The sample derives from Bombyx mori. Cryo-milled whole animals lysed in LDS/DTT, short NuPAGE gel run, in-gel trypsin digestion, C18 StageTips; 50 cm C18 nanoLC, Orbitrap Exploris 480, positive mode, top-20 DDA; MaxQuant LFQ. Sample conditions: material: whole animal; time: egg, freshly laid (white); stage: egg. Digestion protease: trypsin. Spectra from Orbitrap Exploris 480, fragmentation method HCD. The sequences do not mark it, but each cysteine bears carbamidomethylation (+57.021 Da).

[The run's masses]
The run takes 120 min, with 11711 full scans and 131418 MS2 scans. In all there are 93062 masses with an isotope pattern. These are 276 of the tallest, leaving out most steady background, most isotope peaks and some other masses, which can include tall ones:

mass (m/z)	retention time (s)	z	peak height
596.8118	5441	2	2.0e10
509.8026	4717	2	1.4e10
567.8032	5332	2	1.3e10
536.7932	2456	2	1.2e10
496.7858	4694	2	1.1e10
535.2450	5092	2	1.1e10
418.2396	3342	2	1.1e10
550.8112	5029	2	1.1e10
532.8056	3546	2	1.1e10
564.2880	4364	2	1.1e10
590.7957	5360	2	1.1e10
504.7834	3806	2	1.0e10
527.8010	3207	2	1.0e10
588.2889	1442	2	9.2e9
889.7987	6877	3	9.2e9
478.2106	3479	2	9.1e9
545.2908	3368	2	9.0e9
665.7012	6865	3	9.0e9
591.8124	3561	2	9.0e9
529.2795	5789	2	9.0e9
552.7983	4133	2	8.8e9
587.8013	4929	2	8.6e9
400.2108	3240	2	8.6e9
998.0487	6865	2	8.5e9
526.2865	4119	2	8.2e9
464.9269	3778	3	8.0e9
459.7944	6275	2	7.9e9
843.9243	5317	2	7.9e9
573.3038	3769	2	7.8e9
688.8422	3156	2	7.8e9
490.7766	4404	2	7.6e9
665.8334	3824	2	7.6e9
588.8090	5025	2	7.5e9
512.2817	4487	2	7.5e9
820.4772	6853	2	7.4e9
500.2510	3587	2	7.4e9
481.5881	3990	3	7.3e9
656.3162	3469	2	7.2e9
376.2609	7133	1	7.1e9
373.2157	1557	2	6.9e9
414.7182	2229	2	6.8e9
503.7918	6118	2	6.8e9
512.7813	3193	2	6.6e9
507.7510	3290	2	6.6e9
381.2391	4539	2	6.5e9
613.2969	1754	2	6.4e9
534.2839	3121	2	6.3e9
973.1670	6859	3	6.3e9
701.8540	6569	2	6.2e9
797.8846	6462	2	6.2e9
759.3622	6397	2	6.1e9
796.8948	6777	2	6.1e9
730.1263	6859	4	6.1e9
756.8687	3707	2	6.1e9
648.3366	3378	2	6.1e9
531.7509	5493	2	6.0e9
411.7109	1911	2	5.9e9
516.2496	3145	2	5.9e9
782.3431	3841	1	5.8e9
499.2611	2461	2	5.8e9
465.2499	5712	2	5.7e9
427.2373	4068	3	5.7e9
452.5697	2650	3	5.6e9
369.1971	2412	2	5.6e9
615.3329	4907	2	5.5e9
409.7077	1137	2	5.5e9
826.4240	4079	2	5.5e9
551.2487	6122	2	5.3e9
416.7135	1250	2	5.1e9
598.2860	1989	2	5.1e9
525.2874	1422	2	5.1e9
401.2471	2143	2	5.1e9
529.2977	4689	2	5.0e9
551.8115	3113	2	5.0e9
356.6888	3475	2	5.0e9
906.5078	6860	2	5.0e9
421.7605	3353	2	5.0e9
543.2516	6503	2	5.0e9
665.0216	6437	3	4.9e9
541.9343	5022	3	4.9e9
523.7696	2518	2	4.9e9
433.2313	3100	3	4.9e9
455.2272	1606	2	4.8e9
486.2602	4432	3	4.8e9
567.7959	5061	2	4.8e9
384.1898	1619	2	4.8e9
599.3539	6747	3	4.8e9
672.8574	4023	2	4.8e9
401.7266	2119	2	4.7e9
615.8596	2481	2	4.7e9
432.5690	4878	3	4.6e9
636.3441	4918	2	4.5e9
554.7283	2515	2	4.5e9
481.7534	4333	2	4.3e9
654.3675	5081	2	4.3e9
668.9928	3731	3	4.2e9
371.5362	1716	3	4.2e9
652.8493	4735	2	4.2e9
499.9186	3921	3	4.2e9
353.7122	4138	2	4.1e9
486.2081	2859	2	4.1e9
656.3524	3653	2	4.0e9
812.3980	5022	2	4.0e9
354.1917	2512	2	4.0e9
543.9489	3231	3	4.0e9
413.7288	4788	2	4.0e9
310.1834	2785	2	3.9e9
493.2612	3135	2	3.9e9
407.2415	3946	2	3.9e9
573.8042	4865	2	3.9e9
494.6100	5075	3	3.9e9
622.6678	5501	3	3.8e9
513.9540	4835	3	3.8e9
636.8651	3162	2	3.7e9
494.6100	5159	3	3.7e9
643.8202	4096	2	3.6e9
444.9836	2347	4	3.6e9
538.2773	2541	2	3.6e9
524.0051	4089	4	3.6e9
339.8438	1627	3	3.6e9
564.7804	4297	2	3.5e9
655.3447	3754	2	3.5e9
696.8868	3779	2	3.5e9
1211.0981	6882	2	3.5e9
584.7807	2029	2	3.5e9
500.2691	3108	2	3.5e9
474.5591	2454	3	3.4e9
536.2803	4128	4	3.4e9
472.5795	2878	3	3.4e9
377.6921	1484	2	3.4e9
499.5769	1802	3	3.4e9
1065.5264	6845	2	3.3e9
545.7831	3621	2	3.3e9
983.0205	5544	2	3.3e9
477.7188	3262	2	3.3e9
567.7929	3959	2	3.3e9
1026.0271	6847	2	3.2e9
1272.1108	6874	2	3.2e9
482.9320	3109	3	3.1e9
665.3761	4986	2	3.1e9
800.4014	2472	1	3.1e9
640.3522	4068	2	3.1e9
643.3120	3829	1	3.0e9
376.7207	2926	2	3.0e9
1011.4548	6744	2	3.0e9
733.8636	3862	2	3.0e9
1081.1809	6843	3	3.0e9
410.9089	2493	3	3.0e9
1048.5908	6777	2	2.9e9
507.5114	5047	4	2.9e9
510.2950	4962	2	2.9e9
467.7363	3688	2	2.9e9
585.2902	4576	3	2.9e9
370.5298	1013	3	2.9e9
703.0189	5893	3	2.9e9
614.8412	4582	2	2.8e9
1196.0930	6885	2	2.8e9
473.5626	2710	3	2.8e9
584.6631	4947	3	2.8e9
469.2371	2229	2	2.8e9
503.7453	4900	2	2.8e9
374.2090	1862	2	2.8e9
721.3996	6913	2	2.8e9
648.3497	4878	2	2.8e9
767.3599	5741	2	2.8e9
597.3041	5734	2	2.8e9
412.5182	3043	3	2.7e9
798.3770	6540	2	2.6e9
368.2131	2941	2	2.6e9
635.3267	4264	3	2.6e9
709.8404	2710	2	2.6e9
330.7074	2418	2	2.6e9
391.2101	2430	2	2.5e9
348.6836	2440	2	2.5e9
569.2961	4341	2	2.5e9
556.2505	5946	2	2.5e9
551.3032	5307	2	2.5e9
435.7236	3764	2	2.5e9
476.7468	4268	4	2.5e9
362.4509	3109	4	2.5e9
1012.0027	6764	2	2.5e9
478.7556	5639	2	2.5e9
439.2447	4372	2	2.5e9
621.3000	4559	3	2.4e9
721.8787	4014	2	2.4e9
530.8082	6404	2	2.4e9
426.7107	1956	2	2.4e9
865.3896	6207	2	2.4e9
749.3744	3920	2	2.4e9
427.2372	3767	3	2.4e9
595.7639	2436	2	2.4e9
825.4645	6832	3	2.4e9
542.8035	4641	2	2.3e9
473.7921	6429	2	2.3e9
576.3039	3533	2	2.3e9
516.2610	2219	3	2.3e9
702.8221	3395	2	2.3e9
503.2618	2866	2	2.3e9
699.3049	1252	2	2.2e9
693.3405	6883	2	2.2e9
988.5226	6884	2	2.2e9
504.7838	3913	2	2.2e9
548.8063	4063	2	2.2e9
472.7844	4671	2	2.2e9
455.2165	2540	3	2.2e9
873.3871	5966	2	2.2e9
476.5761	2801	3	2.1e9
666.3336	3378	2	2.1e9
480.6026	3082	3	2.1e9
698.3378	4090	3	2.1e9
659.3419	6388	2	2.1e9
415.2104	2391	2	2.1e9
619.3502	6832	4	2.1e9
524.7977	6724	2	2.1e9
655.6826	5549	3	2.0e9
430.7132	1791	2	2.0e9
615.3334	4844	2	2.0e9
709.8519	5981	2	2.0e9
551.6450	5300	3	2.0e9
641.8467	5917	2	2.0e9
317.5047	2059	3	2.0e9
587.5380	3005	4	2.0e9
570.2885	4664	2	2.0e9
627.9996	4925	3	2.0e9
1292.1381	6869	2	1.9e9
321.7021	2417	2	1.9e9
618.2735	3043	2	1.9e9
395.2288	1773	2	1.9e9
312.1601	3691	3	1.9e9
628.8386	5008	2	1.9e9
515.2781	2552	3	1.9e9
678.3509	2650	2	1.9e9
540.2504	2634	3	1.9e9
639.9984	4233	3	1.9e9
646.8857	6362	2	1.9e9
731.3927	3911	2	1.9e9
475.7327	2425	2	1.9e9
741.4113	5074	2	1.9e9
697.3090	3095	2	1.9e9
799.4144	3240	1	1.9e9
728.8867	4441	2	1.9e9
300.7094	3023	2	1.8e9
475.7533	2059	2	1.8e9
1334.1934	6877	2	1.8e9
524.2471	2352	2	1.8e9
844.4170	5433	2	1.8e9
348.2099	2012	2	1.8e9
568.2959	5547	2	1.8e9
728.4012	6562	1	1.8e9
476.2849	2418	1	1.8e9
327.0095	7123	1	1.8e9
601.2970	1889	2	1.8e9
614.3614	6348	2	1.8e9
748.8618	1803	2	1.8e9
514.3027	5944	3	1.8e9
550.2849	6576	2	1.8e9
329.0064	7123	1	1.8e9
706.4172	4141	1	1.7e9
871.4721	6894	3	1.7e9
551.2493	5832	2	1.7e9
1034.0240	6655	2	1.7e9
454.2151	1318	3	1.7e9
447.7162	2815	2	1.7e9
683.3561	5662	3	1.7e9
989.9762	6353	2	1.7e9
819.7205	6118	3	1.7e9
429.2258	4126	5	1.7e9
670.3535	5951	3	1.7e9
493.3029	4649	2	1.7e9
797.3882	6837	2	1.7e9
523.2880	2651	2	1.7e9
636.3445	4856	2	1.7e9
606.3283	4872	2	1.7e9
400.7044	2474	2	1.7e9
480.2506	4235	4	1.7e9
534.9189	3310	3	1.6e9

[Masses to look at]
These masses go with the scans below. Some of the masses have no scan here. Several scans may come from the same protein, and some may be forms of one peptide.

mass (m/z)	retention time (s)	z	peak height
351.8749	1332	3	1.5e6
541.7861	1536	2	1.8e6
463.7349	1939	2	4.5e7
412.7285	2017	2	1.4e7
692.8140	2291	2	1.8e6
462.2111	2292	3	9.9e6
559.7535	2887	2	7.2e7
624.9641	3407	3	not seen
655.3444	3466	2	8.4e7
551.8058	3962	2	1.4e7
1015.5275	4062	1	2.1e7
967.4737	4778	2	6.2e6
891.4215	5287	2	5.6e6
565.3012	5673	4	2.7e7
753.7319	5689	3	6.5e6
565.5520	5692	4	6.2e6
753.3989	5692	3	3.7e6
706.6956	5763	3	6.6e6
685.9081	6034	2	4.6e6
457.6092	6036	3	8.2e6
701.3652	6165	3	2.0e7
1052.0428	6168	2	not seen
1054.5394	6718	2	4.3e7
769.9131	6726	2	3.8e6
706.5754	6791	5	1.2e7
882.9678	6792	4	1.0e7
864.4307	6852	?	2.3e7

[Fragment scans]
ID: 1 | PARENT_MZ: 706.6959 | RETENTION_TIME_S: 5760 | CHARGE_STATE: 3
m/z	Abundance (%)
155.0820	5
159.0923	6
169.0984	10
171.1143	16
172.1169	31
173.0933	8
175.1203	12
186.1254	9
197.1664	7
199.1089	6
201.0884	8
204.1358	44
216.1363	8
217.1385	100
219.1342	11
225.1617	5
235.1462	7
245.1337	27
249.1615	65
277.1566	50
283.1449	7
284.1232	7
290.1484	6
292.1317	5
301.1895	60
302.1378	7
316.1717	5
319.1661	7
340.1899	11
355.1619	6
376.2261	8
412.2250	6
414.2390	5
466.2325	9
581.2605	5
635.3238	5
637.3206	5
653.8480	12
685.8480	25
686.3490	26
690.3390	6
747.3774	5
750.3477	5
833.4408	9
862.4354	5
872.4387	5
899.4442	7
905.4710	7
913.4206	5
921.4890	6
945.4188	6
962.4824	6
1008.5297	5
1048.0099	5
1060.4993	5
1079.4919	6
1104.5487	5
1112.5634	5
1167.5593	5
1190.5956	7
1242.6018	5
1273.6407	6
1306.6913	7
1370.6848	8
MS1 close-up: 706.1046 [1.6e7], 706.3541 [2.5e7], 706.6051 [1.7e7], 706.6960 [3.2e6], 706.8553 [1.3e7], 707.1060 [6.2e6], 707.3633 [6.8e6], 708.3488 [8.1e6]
Best match: LYVAETAPPHIM(ox)VVDFDGK 90%
Source protein: EGF-like domain-containing protein (692651, A0A8R2R6E2)
Explained peaks:
204.1358  y2
319.1661  y3
466.2325  y4
581.2605  y5
1273.6407  y11
637.3206  y11++
1370.6848  y12
685.8480  y12++
277.1566  b2
376.2261  b3
186.1254  y2-H2O
302.1378  y3-NH3
862.4354  y8-CH4SO
1306.6913  y12-CH4SO
653.8480  y12-CH4SO++
249.1615  a2
686.3490  y12++ isotope

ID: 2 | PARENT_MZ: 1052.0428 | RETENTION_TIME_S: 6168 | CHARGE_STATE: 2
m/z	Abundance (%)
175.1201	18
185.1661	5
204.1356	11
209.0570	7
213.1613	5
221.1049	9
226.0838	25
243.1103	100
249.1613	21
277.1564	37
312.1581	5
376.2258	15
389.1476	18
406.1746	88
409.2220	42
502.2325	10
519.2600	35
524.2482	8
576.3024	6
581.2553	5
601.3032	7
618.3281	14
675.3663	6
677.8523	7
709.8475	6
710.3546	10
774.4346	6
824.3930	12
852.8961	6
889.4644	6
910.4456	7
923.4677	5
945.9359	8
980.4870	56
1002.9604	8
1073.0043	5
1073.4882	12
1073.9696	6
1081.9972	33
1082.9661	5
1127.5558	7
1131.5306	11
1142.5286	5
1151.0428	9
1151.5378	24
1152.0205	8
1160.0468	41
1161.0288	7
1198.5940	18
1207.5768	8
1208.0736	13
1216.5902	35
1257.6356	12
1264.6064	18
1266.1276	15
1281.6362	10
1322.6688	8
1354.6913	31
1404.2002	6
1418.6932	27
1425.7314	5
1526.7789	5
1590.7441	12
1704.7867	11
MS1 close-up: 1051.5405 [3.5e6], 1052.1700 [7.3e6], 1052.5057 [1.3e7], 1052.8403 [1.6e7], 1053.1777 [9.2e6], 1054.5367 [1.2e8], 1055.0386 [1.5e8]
Best match: LYVAETAPPHIMVVDFDGK with an M+1 precursor 99%
Source protein: EGF-like domain-containing protein (692651, A0A8R2R6E2)
Explained peaks:
204.1356  y2
581.2553  y5
910.4456  y8
1257.6356  y11
1354.6913  y12
677.8523  y12++
1425.7314  y13
1526.7789  y14
277.1564  b2
376.2258  b3
576.3024  b5
249.1613  a2

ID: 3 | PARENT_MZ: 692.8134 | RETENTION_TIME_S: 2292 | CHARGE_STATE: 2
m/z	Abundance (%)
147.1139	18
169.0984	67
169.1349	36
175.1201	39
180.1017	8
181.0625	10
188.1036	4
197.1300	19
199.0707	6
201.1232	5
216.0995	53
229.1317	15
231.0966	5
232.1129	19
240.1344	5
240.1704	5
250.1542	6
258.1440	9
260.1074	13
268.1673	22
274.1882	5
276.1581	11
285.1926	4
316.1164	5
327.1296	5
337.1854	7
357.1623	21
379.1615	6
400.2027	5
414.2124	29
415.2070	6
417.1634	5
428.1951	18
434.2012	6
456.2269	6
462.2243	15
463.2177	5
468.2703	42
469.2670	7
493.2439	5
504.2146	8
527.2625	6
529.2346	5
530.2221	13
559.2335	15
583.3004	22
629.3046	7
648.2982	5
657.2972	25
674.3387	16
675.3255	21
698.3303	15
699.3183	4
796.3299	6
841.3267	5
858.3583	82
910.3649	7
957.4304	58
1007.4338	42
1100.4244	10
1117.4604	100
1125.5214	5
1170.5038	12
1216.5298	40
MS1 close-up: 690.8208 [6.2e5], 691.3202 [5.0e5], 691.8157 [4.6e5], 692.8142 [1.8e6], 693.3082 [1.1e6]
Best match: APVCVCDDGHVR 99%
Source protein: EGF-like domain-containing protein (692651, A0A8R2R6E2)
Explained peaks:
175.1201  y1
274.1882  y2
468.2703  y4
583.3004  y5
698.3303  y6
858.3583  y7
957.4304  y8
1117.4604  y9
559.2335  y9++
1216.5298  y10
657.2972  y11++
169.0984  b2
268.1673  b3
428.1951  b4
527.2625  b5
841.3267  y7-NH3
1100.4244  y9-NH3
250.1542  b3-H2O
240.1704  a3
400.2027  a4
169.1349  PV-CO internal
197.1300  PV internal
232.1129  VC-CO internal
260.1074  VC internal
357.1623  PVC internal

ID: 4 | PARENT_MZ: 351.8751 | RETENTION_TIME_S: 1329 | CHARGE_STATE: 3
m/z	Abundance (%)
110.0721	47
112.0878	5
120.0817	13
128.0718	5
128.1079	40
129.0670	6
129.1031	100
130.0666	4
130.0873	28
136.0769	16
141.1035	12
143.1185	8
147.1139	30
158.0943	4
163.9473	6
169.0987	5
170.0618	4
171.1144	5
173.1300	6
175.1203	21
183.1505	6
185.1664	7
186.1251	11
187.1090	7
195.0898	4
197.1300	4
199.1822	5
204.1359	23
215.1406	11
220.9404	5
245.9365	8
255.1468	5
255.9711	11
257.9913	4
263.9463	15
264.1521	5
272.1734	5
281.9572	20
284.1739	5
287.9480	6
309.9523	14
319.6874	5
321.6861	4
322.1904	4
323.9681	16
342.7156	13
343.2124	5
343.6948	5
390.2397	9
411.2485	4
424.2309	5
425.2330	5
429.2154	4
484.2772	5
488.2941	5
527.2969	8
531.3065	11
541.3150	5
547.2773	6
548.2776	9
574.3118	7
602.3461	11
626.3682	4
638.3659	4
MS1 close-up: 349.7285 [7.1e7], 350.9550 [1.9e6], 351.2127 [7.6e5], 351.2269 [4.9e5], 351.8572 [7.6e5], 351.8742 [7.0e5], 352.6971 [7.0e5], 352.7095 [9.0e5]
Best match: GKELVHSVGK 99%
Source protein: Reactive oxygen species modulator 1 (A0A8R2AJD3)
Explained peaks:
147.1139  y1
204.1359  y2
390.2397  y4
527.2969  y5
264.1521  y5++
626.3682  y6
186.1251  b2
129.1031  y1-H2O
130.0873  y1-NH3
187.1090  y2-NH3
255.1468  y5-H2O++
169.0987  b2-NH3
110.0721  immonium H

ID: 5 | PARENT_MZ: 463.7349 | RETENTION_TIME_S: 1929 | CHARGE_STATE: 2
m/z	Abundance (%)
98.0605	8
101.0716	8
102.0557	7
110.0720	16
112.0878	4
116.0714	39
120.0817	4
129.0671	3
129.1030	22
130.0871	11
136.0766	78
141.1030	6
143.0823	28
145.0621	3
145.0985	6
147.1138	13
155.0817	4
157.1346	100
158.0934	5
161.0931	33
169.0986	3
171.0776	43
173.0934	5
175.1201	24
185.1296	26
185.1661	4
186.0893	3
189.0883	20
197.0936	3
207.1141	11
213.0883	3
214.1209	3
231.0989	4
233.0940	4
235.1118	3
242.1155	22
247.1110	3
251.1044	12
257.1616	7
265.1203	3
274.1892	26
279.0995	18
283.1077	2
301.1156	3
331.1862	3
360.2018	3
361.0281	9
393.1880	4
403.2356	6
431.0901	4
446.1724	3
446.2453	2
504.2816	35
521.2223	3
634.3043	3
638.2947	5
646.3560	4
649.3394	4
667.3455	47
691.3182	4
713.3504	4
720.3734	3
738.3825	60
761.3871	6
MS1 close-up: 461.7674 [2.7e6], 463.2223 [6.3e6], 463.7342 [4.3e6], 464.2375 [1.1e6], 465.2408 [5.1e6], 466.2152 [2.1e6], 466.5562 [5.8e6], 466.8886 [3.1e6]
Best match: STAYTEVR 99%
Source protein: EGF-like domain-containing protein (692651, A0A8R2R6E2)
Explained peaks:
175.1201  y1
274.1892  y2
403.2356  y3
504.2816  y4
667.3455  y5
738.3825  y6
189.0883  b2
158.0934  y1-NH3
257.1616  y2-NH3
649.3394  y5-H2O
720.3734  y6-H2O
171.0776  b2-H2O
242.1155  b3-H2O
161.0931  a2
145.0985  TA-CO internal
155.0817  TA-H2O internal
173.0934  TA internal
213.0883  TE-H2O internal
231.0989  TE internal
247.1110  YT-H2O internal
265.1203  YT internal
102.0557  immonium E
112.0878  immonium R-NH3
136.0766  immonium Y

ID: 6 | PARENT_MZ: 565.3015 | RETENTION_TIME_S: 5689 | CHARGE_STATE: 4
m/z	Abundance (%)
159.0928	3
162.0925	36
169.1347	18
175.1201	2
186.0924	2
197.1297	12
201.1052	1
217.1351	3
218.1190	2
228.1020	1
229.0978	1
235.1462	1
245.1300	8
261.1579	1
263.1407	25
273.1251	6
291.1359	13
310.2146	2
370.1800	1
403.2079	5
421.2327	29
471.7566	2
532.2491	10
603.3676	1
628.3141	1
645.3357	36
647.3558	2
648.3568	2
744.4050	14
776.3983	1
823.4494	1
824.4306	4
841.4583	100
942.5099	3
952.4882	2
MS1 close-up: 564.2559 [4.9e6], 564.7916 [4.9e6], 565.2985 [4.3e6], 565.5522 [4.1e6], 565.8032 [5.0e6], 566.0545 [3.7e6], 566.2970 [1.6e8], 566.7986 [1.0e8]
Best match: RLYVAETAPPHIMVVDFDGK 45%; anything else 55%
Source protein: EGF-like domain-containing protein (692651, A0A8R2R6E2), if the peptide is right
Explained peaks:
291.1359  y5++
217.1351  b3++
603.3676  b5

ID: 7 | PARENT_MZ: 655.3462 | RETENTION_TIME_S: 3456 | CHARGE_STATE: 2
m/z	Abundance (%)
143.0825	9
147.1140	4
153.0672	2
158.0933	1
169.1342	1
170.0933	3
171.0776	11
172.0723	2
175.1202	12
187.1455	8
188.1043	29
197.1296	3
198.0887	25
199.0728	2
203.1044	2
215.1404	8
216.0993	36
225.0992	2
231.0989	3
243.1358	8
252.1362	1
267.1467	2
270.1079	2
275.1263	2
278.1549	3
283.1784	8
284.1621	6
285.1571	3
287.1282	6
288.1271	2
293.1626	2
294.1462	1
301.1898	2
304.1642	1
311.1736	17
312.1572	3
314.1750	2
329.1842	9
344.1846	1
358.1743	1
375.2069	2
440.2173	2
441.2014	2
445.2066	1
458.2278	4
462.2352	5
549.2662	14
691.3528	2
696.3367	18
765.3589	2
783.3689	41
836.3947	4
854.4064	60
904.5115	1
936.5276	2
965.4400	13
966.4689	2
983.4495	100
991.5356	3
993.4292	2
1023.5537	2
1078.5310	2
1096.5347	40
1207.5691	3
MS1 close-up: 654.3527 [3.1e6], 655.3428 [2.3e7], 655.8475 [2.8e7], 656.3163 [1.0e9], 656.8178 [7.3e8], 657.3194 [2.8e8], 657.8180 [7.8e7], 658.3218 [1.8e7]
Best match: not identified

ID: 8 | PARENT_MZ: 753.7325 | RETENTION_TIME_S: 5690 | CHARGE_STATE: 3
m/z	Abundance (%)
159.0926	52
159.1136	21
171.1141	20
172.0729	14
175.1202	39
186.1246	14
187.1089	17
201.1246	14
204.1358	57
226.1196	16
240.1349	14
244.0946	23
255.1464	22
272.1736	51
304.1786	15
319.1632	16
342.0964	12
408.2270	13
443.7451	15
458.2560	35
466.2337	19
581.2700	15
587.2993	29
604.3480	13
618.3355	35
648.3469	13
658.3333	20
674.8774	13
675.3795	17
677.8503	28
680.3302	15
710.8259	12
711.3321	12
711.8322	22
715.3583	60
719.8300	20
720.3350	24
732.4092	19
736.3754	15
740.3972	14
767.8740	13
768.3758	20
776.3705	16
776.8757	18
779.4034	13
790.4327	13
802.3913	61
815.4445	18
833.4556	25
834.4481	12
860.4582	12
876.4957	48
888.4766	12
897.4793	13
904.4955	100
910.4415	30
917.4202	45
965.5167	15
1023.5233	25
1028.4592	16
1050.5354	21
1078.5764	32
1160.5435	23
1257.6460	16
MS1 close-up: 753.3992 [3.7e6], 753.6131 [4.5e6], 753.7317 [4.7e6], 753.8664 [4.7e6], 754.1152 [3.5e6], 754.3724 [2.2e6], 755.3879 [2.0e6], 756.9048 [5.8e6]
Best match: RLYVAETAPPHIMVVDFDGK with an M+1 precursor 99%
Source protein: EGF-like domain-containing protein (692651, A0A8R2R6E2)
Explained peaks:
204.1358  y2
319.1632  y3
466.2337  y4
680.3302  y6
779.4034  y7
910.4415  y8
1023.5233  y9
1257.6460  y11
677.8503  y12++
732.4092  b6
833.4556  b7
904.4955  b8
618.3355  b11++
674.8774  b12++
740.3972  b13++
186.1246  y2-H2O
187.1089  y2-NH3
815.4445  b7-H2O
408.2270  b7-H2O++
443.7451  b8-H2O++
876.4957  a8
675.3795  b12++ isotope

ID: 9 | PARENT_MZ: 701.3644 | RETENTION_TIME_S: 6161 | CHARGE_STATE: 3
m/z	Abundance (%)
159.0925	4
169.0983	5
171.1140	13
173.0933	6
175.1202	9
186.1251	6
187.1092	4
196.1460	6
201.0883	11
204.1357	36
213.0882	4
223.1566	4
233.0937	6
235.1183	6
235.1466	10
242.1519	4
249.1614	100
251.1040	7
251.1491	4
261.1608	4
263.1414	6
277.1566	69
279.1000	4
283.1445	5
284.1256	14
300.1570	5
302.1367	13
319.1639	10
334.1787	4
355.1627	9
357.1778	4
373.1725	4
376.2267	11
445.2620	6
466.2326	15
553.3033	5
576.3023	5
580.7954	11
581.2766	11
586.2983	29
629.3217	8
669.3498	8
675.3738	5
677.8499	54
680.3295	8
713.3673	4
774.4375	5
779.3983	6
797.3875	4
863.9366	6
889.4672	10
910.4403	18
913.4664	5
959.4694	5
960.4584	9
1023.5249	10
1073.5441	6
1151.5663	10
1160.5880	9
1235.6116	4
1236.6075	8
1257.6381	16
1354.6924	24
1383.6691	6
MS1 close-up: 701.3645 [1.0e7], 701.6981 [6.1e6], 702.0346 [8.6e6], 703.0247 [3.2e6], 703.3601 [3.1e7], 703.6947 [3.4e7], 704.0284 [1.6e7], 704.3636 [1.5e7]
Compared with scan 1, this peptide measures about 15.99 Da lighter. Shared peaks include scan 1's b2, b3, y2, y3 and y4. Moved by the same mass, divided by the ion's charge: scan 1's y11 to 1257.6381, y11++ to 629.3217, y12 to 1354.6924, y12++ to 677.8499.
Best match: LYVAETAPPHIMVVDFDGK 99%
Source protein: EGF-like domain-containing protein (692651, A0A8R2R6E2)
Explained peaks:
204.1357  y2
319.1639  y3
466.2326  y4
680.3295  y6
779.3983  y7
910.4403  y8
1023.5249  y9
1160.5880  y10
580.7954  y10++
1257.6381  y11
629.3217  y11++
1354.6924  y12
677.8499  y12++
713.3673  y13++
863.9366  y16++
913.4664  y17++
277.1566  b2
376.2267  b3
576.3023  b5
186.1251  y2-H2O
187.1092  y2-NH3
302.1367  y3-NH3
249.1614  a2
169.0983  AP internal
171.1140  VA internal
173.0933  TA internal
201.0883  AE internal
235.1183  PH internal
235.1466  YV-CO internal
263.1414  YV internal
300.1570  VAE internal
334.1787  YVA internal
373.1725  AETA internal
445.2620  PPHI internal
675.3738  PPHIMV internal

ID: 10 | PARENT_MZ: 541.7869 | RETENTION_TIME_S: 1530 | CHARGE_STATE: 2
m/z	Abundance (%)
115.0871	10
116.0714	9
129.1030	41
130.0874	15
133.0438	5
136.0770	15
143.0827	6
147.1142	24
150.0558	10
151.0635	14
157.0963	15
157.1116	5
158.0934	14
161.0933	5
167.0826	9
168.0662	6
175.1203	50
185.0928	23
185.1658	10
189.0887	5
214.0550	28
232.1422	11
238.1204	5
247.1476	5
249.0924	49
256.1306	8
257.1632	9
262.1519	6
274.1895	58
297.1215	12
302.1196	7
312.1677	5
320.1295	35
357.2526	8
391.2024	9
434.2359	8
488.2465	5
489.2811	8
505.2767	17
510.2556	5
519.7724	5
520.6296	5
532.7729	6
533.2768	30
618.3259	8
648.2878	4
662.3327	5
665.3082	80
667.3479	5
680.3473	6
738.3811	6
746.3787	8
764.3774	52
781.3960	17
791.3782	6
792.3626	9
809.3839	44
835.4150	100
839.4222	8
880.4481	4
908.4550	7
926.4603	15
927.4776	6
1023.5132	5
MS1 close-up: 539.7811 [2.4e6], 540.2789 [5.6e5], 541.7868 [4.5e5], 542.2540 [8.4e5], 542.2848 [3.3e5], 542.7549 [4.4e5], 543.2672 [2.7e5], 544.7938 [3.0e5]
Compared with scan 5, the neutral mass is about 156.10 Da heavier. Recurring here: that scan's y1, y2, y5 and y6.
Best match: RSTAYTEVR 99%
Source protein: EGF-like domain-containing protein (692651, A0A8R2R6E2)
Explained peaks:
175.1203  y1
274.1895  y2
667.3479  y5
738.3811  y6
839.4222  y7
926.4603  y8
680.3473  b6
809.3839  b7
908.4550  b8
158.0934  y1-NH3
257.1632  y2-NH3
662.3327  b6-H2O
791.3782  b7-H2O
792.3626  b7-NH3
532.7729  precursor-H2O++
533.2768  precursor-NH3++
136.0770  immonium Y
Further peaks fit a co-eluting peptide: TM(ox)AVCATTGR, charge 2, m/z 542.25; its peaks: y2 232.1422, b2 249.0924, b3 320.1295, y4 434.2359, y5 505.2767, y6 665.3082, y7 764.3774, y8 835.4150

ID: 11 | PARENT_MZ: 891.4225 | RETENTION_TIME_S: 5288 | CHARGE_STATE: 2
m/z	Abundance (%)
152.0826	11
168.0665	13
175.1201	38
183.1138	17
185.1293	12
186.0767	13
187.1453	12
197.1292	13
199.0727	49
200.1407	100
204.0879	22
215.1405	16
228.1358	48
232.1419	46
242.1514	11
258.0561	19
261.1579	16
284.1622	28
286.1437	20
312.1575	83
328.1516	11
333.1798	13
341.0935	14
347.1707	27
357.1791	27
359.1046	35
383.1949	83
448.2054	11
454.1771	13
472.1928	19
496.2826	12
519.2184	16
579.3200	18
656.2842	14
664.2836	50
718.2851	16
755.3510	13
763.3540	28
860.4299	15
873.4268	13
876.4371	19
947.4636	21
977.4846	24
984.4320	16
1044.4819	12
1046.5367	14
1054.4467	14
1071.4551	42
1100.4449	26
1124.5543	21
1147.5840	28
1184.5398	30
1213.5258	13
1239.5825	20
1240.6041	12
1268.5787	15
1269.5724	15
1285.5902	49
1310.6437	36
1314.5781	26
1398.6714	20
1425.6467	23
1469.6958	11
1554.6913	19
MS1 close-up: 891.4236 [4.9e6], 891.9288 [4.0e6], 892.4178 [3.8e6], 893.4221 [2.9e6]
Best match: NLEDADFTLVSEDGEK 90%
Source protein: BTB domain-containing protein (101745828, A0A8R1WIX2)
Explained peaks:
333.1798  y3
448.2054  y4
664.2836  y6
763.3540  y7
876.4371  y8
977.4846  y9
1124.5543  y10
1239.5825  y11
1425.6467  y13
1554.6913  y14
228.1358  b2
357.1791  b3
200.1407  a2

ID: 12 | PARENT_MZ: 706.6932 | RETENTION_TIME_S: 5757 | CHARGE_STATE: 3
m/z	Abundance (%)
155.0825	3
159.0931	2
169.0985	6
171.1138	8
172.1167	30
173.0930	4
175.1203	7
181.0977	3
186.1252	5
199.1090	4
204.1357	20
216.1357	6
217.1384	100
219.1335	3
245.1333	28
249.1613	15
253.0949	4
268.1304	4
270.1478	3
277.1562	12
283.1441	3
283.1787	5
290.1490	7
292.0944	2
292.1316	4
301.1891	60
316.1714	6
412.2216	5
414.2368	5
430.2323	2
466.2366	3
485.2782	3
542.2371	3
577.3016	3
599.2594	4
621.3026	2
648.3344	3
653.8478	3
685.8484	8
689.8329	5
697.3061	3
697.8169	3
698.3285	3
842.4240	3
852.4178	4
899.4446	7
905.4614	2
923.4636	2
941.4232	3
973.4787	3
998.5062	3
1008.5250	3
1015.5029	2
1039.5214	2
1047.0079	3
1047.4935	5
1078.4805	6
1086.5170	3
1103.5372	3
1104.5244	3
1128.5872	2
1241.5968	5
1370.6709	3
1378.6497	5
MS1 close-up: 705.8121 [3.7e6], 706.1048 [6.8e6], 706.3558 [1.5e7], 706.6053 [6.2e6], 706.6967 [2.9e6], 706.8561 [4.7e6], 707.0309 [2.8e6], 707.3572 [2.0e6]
The same precursor as scan 1 and at about the same time. Shared peaks include scan 1's b2, y2, y4 and y12++.
Best match: LYVAETAPPHIM(ox)VVDFDGK 90%
Source protein: EGF-like domain-containing protein (692651, A0A8R2R6E2)
Explained peaks:
204.1357  y2
466.2366  y4
1039.5214  y9
685.8484  y12++
277.1562  b2
186.1252  y2-H2O
653.8478  y12-CH4SO++
249.1613  a2
Further peaks fit a co-eluting peptide: MIAPTSKFYQYIHDQVGHGAFEPGK, charge 4, m/z 706.10; its peaks: b2 245.1333, y3 301.1891, b3 316.1714, y4 430.2323, y5 577.3016, y8 842.4240, y9 899.4446, y10 998.5062, y12 1241.5968

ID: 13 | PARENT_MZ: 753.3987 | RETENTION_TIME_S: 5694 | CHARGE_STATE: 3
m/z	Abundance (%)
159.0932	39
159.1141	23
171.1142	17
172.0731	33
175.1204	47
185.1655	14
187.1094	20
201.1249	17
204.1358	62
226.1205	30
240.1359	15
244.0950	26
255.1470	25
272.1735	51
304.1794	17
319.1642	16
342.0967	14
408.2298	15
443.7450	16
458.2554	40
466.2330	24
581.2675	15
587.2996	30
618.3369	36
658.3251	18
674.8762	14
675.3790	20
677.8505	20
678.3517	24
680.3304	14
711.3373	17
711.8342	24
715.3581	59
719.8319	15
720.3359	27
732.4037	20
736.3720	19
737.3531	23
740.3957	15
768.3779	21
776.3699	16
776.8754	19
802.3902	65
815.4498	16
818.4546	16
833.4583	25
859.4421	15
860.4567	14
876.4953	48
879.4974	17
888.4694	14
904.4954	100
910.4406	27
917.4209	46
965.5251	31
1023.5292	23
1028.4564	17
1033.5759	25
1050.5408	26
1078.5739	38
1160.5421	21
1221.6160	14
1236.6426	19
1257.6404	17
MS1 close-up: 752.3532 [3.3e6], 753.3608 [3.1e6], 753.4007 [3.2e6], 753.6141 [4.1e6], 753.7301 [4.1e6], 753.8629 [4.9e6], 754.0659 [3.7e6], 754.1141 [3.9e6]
Relative to scan 9, this peptide measures about 156.10 Da heavier. Shared peaks include that scan's y2, y3, y4, y6, y8, y9, y11 and y12++. Shifted by that mass: that scan's b5 to 732.4037 (b6 here).
Best match: RLYVAETAPPHIMVVDFDGK 99%
Source protein: EGF-like domain-containing protein (692651, A0A8R2R6E2)
Explained peaks:
204.1358  y2
319.1642  y3
466.2330  y4
680.3304  y6
910.4406  y8
1023.5292  y9
1257.6404  y11
677.8505  y12++
732.4037  b6
833.4583  b7
904.4954  b8
618.3369  b11++
674.8762  b12++
740.3957  b13++
187.1094  y2-NH3
815.4498  b7-H2O
408.2298  b7-H2O++
443.7450  b8-H2O++
888.4694  b16-NH3++
876.4953  a8
675.3790  b12++ isotope
678.3517  y12++ isotope

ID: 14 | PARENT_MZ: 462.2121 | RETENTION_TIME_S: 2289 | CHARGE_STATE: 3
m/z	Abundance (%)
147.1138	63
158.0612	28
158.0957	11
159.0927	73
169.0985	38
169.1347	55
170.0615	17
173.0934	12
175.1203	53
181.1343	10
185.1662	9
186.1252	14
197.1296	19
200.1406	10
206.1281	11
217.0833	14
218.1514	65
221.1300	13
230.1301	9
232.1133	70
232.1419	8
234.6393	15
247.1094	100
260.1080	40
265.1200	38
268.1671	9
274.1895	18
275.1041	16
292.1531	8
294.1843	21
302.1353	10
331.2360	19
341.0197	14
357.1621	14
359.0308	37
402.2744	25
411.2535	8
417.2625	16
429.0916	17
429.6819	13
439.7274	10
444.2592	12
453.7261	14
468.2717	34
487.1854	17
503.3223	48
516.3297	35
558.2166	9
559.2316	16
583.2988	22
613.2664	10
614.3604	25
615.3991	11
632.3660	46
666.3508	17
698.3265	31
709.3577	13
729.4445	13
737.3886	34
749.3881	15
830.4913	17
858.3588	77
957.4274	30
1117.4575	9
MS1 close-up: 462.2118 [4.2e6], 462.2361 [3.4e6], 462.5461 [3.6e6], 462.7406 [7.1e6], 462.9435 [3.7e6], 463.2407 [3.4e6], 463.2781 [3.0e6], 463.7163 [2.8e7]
Same neutral mass as scan 3, in a different charge state and at about the same time. The peaks in common include that scan's y2, y4, y5, y6, y7, y8, y9 and y9++.
Best match: APVCVCDDGHVR 99%
Source protein: EGF-like domain-containing protein (692651, A0A8R2R6E2)
Explained peaks:
175.1203  y1
274.1895  y2
411.2535  y3
206.1281  y3++
468.2717  y4
234.6393  y4++
583.2988  y5
292.1531  y5++
698.3265  y6
858.3588  y7
429.6819  y7++
957.4274  y8
1117.4575  y9
559.2316  y9++
169.0985  b2
268.1671  b3
158.0957  y1-NH3
357.1621  PVC internal

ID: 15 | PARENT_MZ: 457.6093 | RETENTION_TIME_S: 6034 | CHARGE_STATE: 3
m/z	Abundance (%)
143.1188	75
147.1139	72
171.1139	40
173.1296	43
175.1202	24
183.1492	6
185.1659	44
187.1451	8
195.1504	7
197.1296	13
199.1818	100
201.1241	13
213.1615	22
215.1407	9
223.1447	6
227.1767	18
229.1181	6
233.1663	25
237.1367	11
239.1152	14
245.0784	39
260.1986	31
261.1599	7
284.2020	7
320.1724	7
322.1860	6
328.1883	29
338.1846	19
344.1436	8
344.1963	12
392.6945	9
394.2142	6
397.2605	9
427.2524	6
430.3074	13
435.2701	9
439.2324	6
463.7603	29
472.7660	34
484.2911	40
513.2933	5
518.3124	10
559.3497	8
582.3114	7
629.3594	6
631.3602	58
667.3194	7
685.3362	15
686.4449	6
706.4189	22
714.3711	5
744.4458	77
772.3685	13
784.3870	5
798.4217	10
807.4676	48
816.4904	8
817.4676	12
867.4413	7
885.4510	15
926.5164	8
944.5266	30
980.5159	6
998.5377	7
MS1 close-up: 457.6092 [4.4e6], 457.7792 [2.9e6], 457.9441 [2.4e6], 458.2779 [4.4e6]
Best match: LLTVHTFEGLLK 99%
Source protein: BTB domain-containing protein (101745828, A0A8R1WIX2)
Explained peaks:
147.1139  y1
260.1986  y2
187.1451  y3++
430.3074  y4
559.3497  y5
706.4189  y6
807.4676  y7
944.5266  y8
472.7660  y8++
227.1767  b2
998.5377  b9
926.5164  y8-H2O
463.7603  y8-H2O++
513.2933  y9-H2O++
199.1818  a2
320.1724  TVH-H2O internal
338.1846  TVH internal
439.2324  TVHT internal

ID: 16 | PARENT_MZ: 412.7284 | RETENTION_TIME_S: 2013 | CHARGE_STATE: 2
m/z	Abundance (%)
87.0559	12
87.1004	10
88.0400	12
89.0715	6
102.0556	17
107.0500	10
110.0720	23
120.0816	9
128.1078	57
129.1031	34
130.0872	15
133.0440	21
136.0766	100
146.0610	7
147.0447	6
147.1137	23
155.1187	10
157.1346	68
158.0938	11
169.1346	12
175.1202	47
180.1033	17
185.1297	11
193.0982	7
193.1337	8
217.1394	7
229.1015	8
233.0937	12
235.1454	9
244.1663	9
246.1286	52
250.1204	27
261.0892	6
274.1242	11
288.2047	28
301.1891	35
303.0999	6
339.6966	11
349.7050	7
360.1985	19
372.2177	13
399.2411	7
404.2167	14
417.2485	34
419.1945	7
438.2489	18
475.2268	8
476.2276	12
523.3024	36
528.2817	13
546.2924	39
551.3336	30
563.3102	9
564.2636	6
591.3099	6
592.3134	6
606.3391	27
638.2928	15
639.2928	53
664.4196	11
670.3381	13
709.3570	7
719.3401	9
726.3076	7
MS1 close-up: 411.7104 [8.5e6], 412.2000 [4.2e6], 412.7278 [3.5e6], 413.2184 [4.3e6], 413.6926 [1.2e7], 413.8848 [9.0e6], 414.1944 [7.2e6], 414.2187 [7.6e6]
Best match: CLLHGPK 99%
Source protein: EGF-like domain-containing protein (692651, A0A8R2R6E2)
Explained peaks:
147.1137  y1
244.1663  y2
301.1891  y3
438.2489  y4
551.3336  y5
664.4196  y6
274.1242  b2
129.1031  y1-H2O
130.0872  y1-NH3
133.0440  a1
246.1286  a2
404.2167  precursor-NH3++
110.0720  immonium H

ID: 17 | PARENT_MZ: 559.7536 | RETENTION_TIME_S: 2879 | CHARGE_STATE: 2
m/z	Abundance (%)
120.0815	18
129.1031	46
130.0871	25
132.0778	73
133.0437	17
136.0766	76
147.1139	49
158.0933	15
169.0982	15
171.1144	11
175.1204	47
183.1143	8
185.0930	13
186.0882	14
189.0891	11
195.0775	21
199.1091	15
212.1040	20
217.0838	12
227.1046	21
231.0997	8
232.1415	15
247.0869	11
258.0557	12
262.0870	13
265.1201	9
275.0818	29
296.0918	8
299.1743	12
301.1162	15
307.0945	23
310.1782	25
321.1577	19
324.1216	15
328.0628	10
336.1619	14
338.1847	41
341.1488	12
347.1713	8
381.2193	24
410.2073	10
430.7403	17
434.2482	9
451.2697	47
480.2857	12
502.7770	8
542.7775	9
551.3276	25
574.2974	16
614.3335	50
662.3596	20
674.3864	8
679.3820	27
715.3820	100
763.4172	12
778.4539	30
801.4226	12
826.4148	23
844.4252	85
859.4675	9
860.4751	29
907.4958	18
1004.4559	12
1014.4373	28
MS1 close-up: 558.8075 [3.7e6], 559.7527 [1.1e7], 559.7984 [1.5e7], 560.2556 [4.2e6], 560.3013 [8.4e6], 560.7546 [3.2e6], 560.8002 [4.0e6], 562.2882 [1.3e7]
Best match: NCETYIYR 99%
Source protein: EGF-like domain-containing protein (692651, A0A8R2R6E2)
Explained peaks:
175.1204  y1
338.1847  y2
451.2697  y3
614.3335  y4
715.3820  y5
844.4252  y6
1004.4559  y7
275.0818  b2
158.0933  y1-NH3
321.1577  y2-NH3
826.4148  y6-H2O
258.0557  b2-NH3
247.0869  a2
133.0437  immonium C(cam)
136.0766  immonium Y
Further peaks fit a co-eluting peptide: NPEVQAVAYK, charge 2, m/z 559.80; its peaks: y1 147.1139, b2 212.1040, y2 310.1782, b3 341.1488, y4 480.2857, y6 679.3820, y7 778.4539, y8 907.4958

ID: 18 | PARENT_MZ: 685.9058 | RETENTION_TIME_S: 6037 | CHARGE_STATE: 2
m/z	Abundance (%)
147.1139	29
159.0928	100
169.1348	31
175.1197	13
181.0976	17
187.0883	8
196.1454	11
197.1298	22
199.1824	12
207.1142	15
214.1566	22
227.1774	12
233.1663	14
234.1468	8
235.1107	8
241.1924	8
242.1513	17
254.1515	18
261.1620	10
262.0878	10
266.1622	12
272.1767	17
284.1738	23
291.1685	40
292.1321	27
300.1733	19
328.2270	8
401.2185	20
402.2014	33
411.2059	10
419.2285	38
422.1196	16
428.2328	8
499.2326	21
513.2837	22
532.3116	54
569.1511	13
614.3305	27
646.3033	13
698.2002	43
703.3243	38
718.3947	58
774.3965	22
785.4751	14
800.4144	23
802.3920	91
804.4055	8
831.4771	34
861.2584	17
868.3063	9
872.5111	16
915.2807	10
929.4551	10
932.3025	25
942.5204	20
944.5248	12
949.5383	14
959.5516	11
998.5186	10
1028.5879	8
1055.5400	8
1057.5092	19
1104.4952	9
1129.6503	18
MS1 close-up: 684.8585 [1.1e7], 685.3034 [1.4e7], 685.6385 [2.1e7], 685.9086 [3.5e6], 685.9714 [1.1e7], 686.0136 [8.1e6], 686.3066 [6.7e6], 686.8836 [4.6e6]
The same neutral mass as scan 15, in a different charge state and at about the same time. Recurring here: scan 15's b2, y1 and y8.
Best match: LLTVHTFEGLLK 90%
Source protein: BTB domain-containing protein (101745828, A0A8R1WIX2)
Explained peaks:
147.1139  y1
944.5248  y8
227.1774  b2
328.2270  b3
199.1824  a2
Further peaks fit a co-eluting peptide: M(ox)NCM(ox)EYAYQLWLQGSK, charge 3, m/z 685.30; its peaks: y2 234.1468, b2 262.0878, y3 291.1685, y4 419.2285, b3 422.1196, y5 532.3116, b5 698.2002, y6 718.3947, y7 831.4771, b6 861.2584, b7 932.3025

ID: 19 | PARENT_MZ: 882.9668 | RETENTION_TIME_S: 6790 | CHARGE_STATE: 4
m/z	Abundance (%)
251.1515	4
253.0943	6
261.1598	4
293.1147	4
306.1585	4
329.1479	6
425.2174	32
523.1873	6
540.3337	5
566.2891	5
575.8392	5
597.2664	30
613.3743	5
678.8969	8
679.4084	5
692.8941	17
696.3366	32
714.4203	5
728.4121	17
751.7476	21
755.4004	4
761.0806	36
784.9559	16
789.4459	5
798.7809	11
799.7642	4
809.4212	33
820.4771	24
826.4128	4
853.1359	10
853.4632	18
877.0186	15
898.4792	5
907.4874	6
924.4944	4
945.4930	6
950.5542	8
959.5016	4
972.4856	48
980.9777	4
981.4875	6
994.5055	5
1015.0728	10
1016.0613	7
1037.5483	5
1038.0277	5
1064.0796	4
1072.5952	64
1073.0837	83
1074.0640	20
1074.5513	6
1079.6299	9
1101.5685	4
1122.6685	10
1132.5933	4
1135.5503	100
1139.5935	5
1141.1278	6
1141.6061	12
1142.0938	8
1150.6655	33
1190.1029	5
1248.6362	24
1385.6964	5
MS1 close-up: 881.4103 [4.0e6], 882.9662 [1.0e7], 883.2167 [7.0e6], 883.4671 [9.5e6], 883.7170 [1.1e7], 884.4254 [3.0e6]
Best match: ILTERPQLQAPHALALFEDHIYYLVGDSYR 99%
Source protein: EGF-like domain-containing protein (692651, A0A8R2R6E2)
Explained peaks:
425.2174  y3
597.2664  y5
696.3366  y6
809.4212  y7
972.4856  y8
1135.5503  y9
1248.6362  y10
1385.6964  y11
980.9777  y16++
1190.1029  y20++
1101.5685  y28+++
613.3743  b5
1079.6299  b9
1150.6655  b10
575.8392  b10++
692.8941  b12++
728.4121  b13++
784.9559  b14++
820.4771  b15++
877.0186  b16++
950.5542  b17++
1015.0728  b18++
1072.5952  b19++
1141.1278  b20++
761.0806  b20+++
798.7809  b21+++
853.1359  b22+++
907.4874  b23+++
1064.0796  b19-NH3++
1122.6685  a10
251.1515  HI internal
253.0943  DH internal
261.1598  LF internal
306.1585  APH internal
853.4632  b22+++ isotope
981.4875  y16++ isotope

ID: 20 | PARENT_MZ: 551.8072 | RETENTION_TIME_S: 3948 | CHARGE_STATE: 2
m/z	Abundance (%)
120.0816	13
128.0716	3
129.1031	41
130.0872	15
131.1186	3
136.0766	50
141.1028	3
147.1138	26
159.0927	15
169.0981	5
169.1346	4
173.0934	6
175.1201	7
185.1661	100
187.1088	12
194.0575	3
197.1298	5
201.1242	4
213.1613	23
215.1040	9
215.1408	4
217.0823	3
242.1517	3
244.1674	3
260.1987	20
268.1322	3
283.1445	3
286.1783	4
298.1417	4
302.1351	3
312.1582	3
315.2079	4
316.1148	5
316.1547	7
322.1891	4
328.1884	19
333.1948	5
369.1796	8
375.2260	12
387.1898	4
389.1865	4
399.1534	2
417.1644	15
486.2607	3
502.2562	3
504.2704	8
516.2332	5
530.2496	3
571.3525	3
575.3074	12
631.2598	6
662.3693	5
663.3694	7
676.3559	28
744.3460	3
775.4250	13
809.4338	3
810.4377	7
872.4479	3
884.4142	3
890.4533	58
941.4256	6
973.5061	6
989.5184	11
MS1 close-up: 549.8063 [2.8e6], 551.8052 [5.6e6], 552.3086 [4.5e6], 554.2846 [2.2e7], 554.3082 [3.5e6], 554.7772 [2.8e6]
Best match: LVDVTAEDLK 99%
Source protein: BTB domain-containing protein (101745828, A0A8R1WIX2)
Explained peaks:
147.1138  y1
260.1987  y2
375.2260  y3
504.2704  y4
575.3074  y5
676.3559  y6
775.4250  y7
890.4533  y8
989.5184  y9
213.1613  b2
328.1884  b3
129.1031  y1-H2O
130.0872  y1-NH3
486.2607  y4-H2O
872.4479  y8-H2O
185.1661  a2
173.0934  TA internal
187.1088  VD-CO internal
201.1242  VT internal
215.1040  VD internal
298.1417  DVT-H2O internal
302.1351  TAE internal
316.1148  AED internal
316.1547  DVT internal
387.1898  DVTA internal
417.1644  TAED internal

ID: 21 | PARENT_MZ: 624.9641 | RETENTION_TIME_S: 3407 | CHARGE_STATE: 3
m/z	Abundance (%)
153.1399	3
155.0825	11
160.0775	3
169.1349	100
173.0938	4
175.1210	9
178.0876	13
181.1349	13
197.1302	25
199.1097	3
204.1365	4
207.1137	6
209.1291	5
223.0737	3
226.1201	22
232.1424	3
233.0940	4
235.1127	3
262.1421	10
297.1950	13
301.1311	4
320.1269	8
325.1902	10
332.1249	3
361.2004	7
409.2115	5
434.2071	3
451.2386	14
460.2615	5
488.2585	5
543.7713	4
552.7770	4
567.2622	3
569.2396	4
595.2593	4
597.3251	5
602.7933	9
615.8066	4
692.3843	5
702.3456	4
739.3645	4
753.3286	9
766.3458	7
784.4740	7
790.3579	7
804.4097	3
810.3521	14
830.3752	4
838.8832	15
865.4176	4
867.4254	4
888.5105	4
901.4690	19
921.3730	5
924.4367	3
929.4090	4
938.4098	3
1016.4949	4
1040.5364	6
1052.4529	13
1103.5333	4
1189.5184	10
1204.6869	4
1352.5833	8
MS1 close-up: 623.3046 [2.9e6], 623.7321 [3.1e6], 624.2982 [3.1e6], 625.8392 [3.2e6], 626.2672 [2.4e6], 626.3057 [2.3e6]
Best match: PVPGAVYHNQGPSCFDK 99%
Source protein: Reactive oxygen species modulator 1 (A0A8R2AJD3)
Explained peaks:
262.1421  y2
409.2115  y3
569.2396  y4
753.3286  y6
810.3521  y7
938.4098  y8
1052.4529  y9
1189.5184  y10
595.2593  y10++
1352.5833  y11
790.3579  y14++
838.8832  y15++
197.1302  b2
320.1269  y5-NH3++
830.3752  y15-NH3++
1103.5333  b11-NH3
169.1349  a2
155.0825  PG internal
226.1201  PGA internal
301.1311  YH internal
325.1902  VPGA internal

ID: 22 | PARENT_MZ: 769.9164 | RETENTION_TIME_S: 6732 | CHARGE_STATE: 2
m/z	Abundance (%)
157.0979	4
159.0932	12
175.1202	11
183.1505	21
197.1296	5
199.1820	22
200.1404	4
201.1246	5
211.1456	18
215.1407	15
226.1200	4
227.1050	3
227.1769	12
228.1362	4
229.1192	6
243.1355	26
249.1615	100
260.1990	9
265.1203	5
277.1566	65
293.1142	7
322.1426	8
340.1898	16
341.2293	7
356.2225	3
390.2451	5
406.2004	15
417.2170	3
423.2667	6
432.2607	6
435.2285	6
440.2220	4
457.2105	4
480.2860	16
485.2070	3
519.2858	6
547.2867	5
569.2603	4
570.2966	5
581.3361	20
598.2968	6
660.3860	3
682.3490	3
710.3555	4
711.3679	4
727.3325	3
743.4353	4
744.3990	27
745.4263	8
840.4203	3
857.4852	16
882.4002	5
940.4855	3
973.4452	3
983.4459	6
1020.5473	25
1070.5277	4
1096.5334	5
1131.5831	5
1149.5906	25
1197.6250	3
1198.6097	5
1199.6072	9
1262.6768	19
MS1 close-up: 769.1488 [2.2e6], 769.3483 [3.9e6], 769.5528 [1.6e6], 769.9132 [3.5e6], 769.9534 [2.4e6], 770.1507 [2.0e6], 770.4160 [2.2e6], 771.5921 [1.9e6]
Best match: YLIEYLYTGYLK 99%
Source protein: BTB domain-containing protein (101745828, A0A8R1WIX2)
Explained peaks:
260.1990  y2
423.2667  y3
480.2860  y4
581.3361  y5
744.3990  y6
857.4852  y7
1020.5473  y8
1149.5906  y9
1262.6768  y10
277.1566  b2
390.2451  b3
519.2858  b4
682.3490  b5
1131.5831  y9-H2O
940.4855  b7-H2O
249.1615  a2
199.1820  LI-CO internal
215.1407  IE-CO internal
227.1769  LI internal
243.1355  IE internal
265.1203  YT internal
293.1142  EY internal
322.1426  YTG internal
356.2225  LIE internal
406.2004  IEY internal
435.2285  LYTG internal
440.2220  YLY internal
485.2070  YTGY internal

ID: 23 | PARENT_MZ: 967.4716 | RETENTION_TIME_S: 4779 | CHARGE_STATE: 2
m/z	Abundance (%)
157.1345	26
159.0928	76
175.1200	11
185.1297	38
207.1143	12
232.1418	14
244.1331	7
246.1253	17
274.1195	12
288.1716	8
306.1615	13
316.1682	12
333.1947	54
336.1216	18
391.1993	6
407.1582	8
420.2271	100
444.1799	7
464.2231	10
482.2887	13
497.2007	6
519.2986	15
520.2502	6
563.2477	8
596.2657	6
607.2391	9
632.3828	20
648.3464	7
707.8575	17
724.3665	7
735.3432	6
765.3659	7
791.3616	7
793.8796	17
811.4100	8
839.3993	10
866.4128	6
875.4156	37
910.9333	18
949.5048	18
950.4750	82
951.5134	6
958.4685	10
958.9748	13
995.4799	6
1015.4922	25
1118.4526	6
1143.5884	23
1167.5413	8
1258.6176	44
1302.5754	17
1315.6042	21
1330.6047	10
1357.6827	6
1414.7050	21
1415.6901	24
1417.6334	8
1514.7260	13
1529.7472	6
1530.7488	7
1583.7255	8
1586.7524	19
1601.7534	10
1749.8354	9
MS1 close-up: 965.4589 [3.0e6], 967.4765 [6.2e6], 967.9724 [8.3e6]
Best match: IAYGDGVDKHTELDSWK 75%; anything else 25%
Explained peaks:
333.1947  y2
420.2271  y3
648.3464  y5
1015.4922  y8
1143.5884  y9
1258.6176  y10
1357.6827  y11
1414.7050  y12
707.8575  y12++
1529.7472  y13
765.3659  y13++
1586.7524  y14
793.8796  y14++
1749.8354  y15
875.4156  y15++
910.9333  y16++
185.1297  b2
520.2502  b5
791.3616  b8
1514.7260  b14
1601.7534  b15
316.1682  y2-NH3
866.4128  y15-H2O++
157.1345  a2
958.4685  precursor-H2O++
244.1331  DK internal
246.1253  SW-CO internal
274.1195  SW internal
336.1216  YGD internal
407.1582  AYGD internal
159.0928  immonium W
958.9748  precursor-H2O++ isotope
1530.7488  y13 isotope

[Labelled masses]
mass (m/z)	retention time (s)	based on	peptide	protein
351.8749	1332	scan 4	GKELVHSVGK	Reactive oxygen species modulator 1 (A0A8R2AJD3)
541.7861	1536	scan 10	RSTAYTEVR	EGF-like domain-containing protein (A0A8R2R6E2)
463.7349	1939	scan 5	STAYTEVR	EGF-like domain-containing protein (A0A8R2R6E2)
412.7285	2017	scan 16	CLLHGPK	EGF-like domain-containing protein (A0A8R2R6E2)
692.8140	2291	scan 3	APVCVCDDGHVR	EGF-like domain-containing protein (A0A8R2R6E2)
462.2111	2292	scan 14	APVCVCDDGHVR	EGF-like domain-containing protein (A0A8R2R6E2)
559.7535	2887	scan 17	NCETYIYR	EGF-like domain-containing protein (A0A8R2R6E2)
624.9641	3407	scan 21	PVPGAVYHNQGPSCFDK	Reactive oxygen species modulator 1 (A0A8R2AJD3)
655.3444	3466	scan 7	unlabelled	-
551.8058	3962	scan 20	LVDVTAEDLK	BTB domain-containing protein (A0A8R1WIX2)
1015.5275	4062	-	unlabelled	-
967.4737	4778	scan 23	IAYGDGVDKHTELDSWK (uncertain)	-
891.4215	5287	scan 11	NLEDADFTLVSEDGEK	BTB domain-containing protein (A0A8R1WIX2)
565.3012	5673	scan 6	RLYVAETAPPHIMVVDFDGK (only a guess)	EGF-like domain-containing protein (A0A8R2R6E2), if the peptide is right
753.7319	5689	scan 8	RLYVAETAPPHIMVVDFDGK with an M+1 precursor	EGF-like domain-containing protein (A0A8R2R6E2)
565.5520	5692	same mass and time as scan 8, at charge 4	RLYVAETAPPHIMVVDFDGK with an M+1 precursor	EGF-like domain-containing protein (A0A8R2R6E2)
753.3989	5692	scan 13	RLYVAETAPPHIMVVDFDGK	EGF-like domain-containing protein (A0A8R2R6E2)
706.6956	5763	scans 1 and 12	LYVAETAPPHIM(ox)VVDFDGK	EGF-like domain-containing protein (A0A8R2R6E2)
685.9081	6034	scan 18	LLTVHTFEGLLK	BTB domain-containing protein (A0A8R1WIX2)
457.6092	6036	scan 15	LLTVHTFEGLLK	BTB domain-containing protein (A0A8R1WIX2)
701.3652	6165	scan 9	LYVAETAPPHIMVVDFDGK	EGF-like domain-containing protein (A0A8R2R6E2)
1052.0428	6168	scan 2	LYVAETAPPHIMVVDFDGK with an M+1 precursor	EGF-like domain-containing protein (A0A8R2R6E2)
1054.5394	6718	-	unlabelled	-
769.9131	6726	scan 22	YLIEYLYTGYLK	BTB domain-containing protein (A0A8R1WIX2)
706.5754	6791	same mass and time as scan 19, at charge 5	ILTERPQLQAPHALALFEDHIYYLVGDSYR	EGF-like domain-containing protein (A0A8R2R6E2)
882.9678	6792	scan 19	ILTERPQLQAPHALALFEDHIYYLVGDSYR	EGF-like domain-containing protein (A0A8R2R6E2)
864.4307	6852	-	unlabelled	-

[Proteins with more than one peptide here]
- Scans 1, 2, 3, 5, 8, 9, 10, 12, 13, 14, 16, 17 and 19: 8 peptides of EGF-like domain-containing protein (692651, A0A8R2R6E2). These scans cover residues 1927-1946, 1951-1980, 1984-1998, 2035-2046 and 2108-2116 of its 2208 residues. Scan 6 may belong here too.
- Scans 4 and 21: 2 peptides of Reactive oxygen species modulator 1 (A0A8R2AJD3). These scans cover residues 2-18 and 49-58 of its 79 residues.
- Scans 11, 15, 18, 20 and 22: 4 peptides of BTB domain-containing protein (101745828, A0A8R1WIX2). These scans cover residues 186-213 and 246-267 of its 361 residues.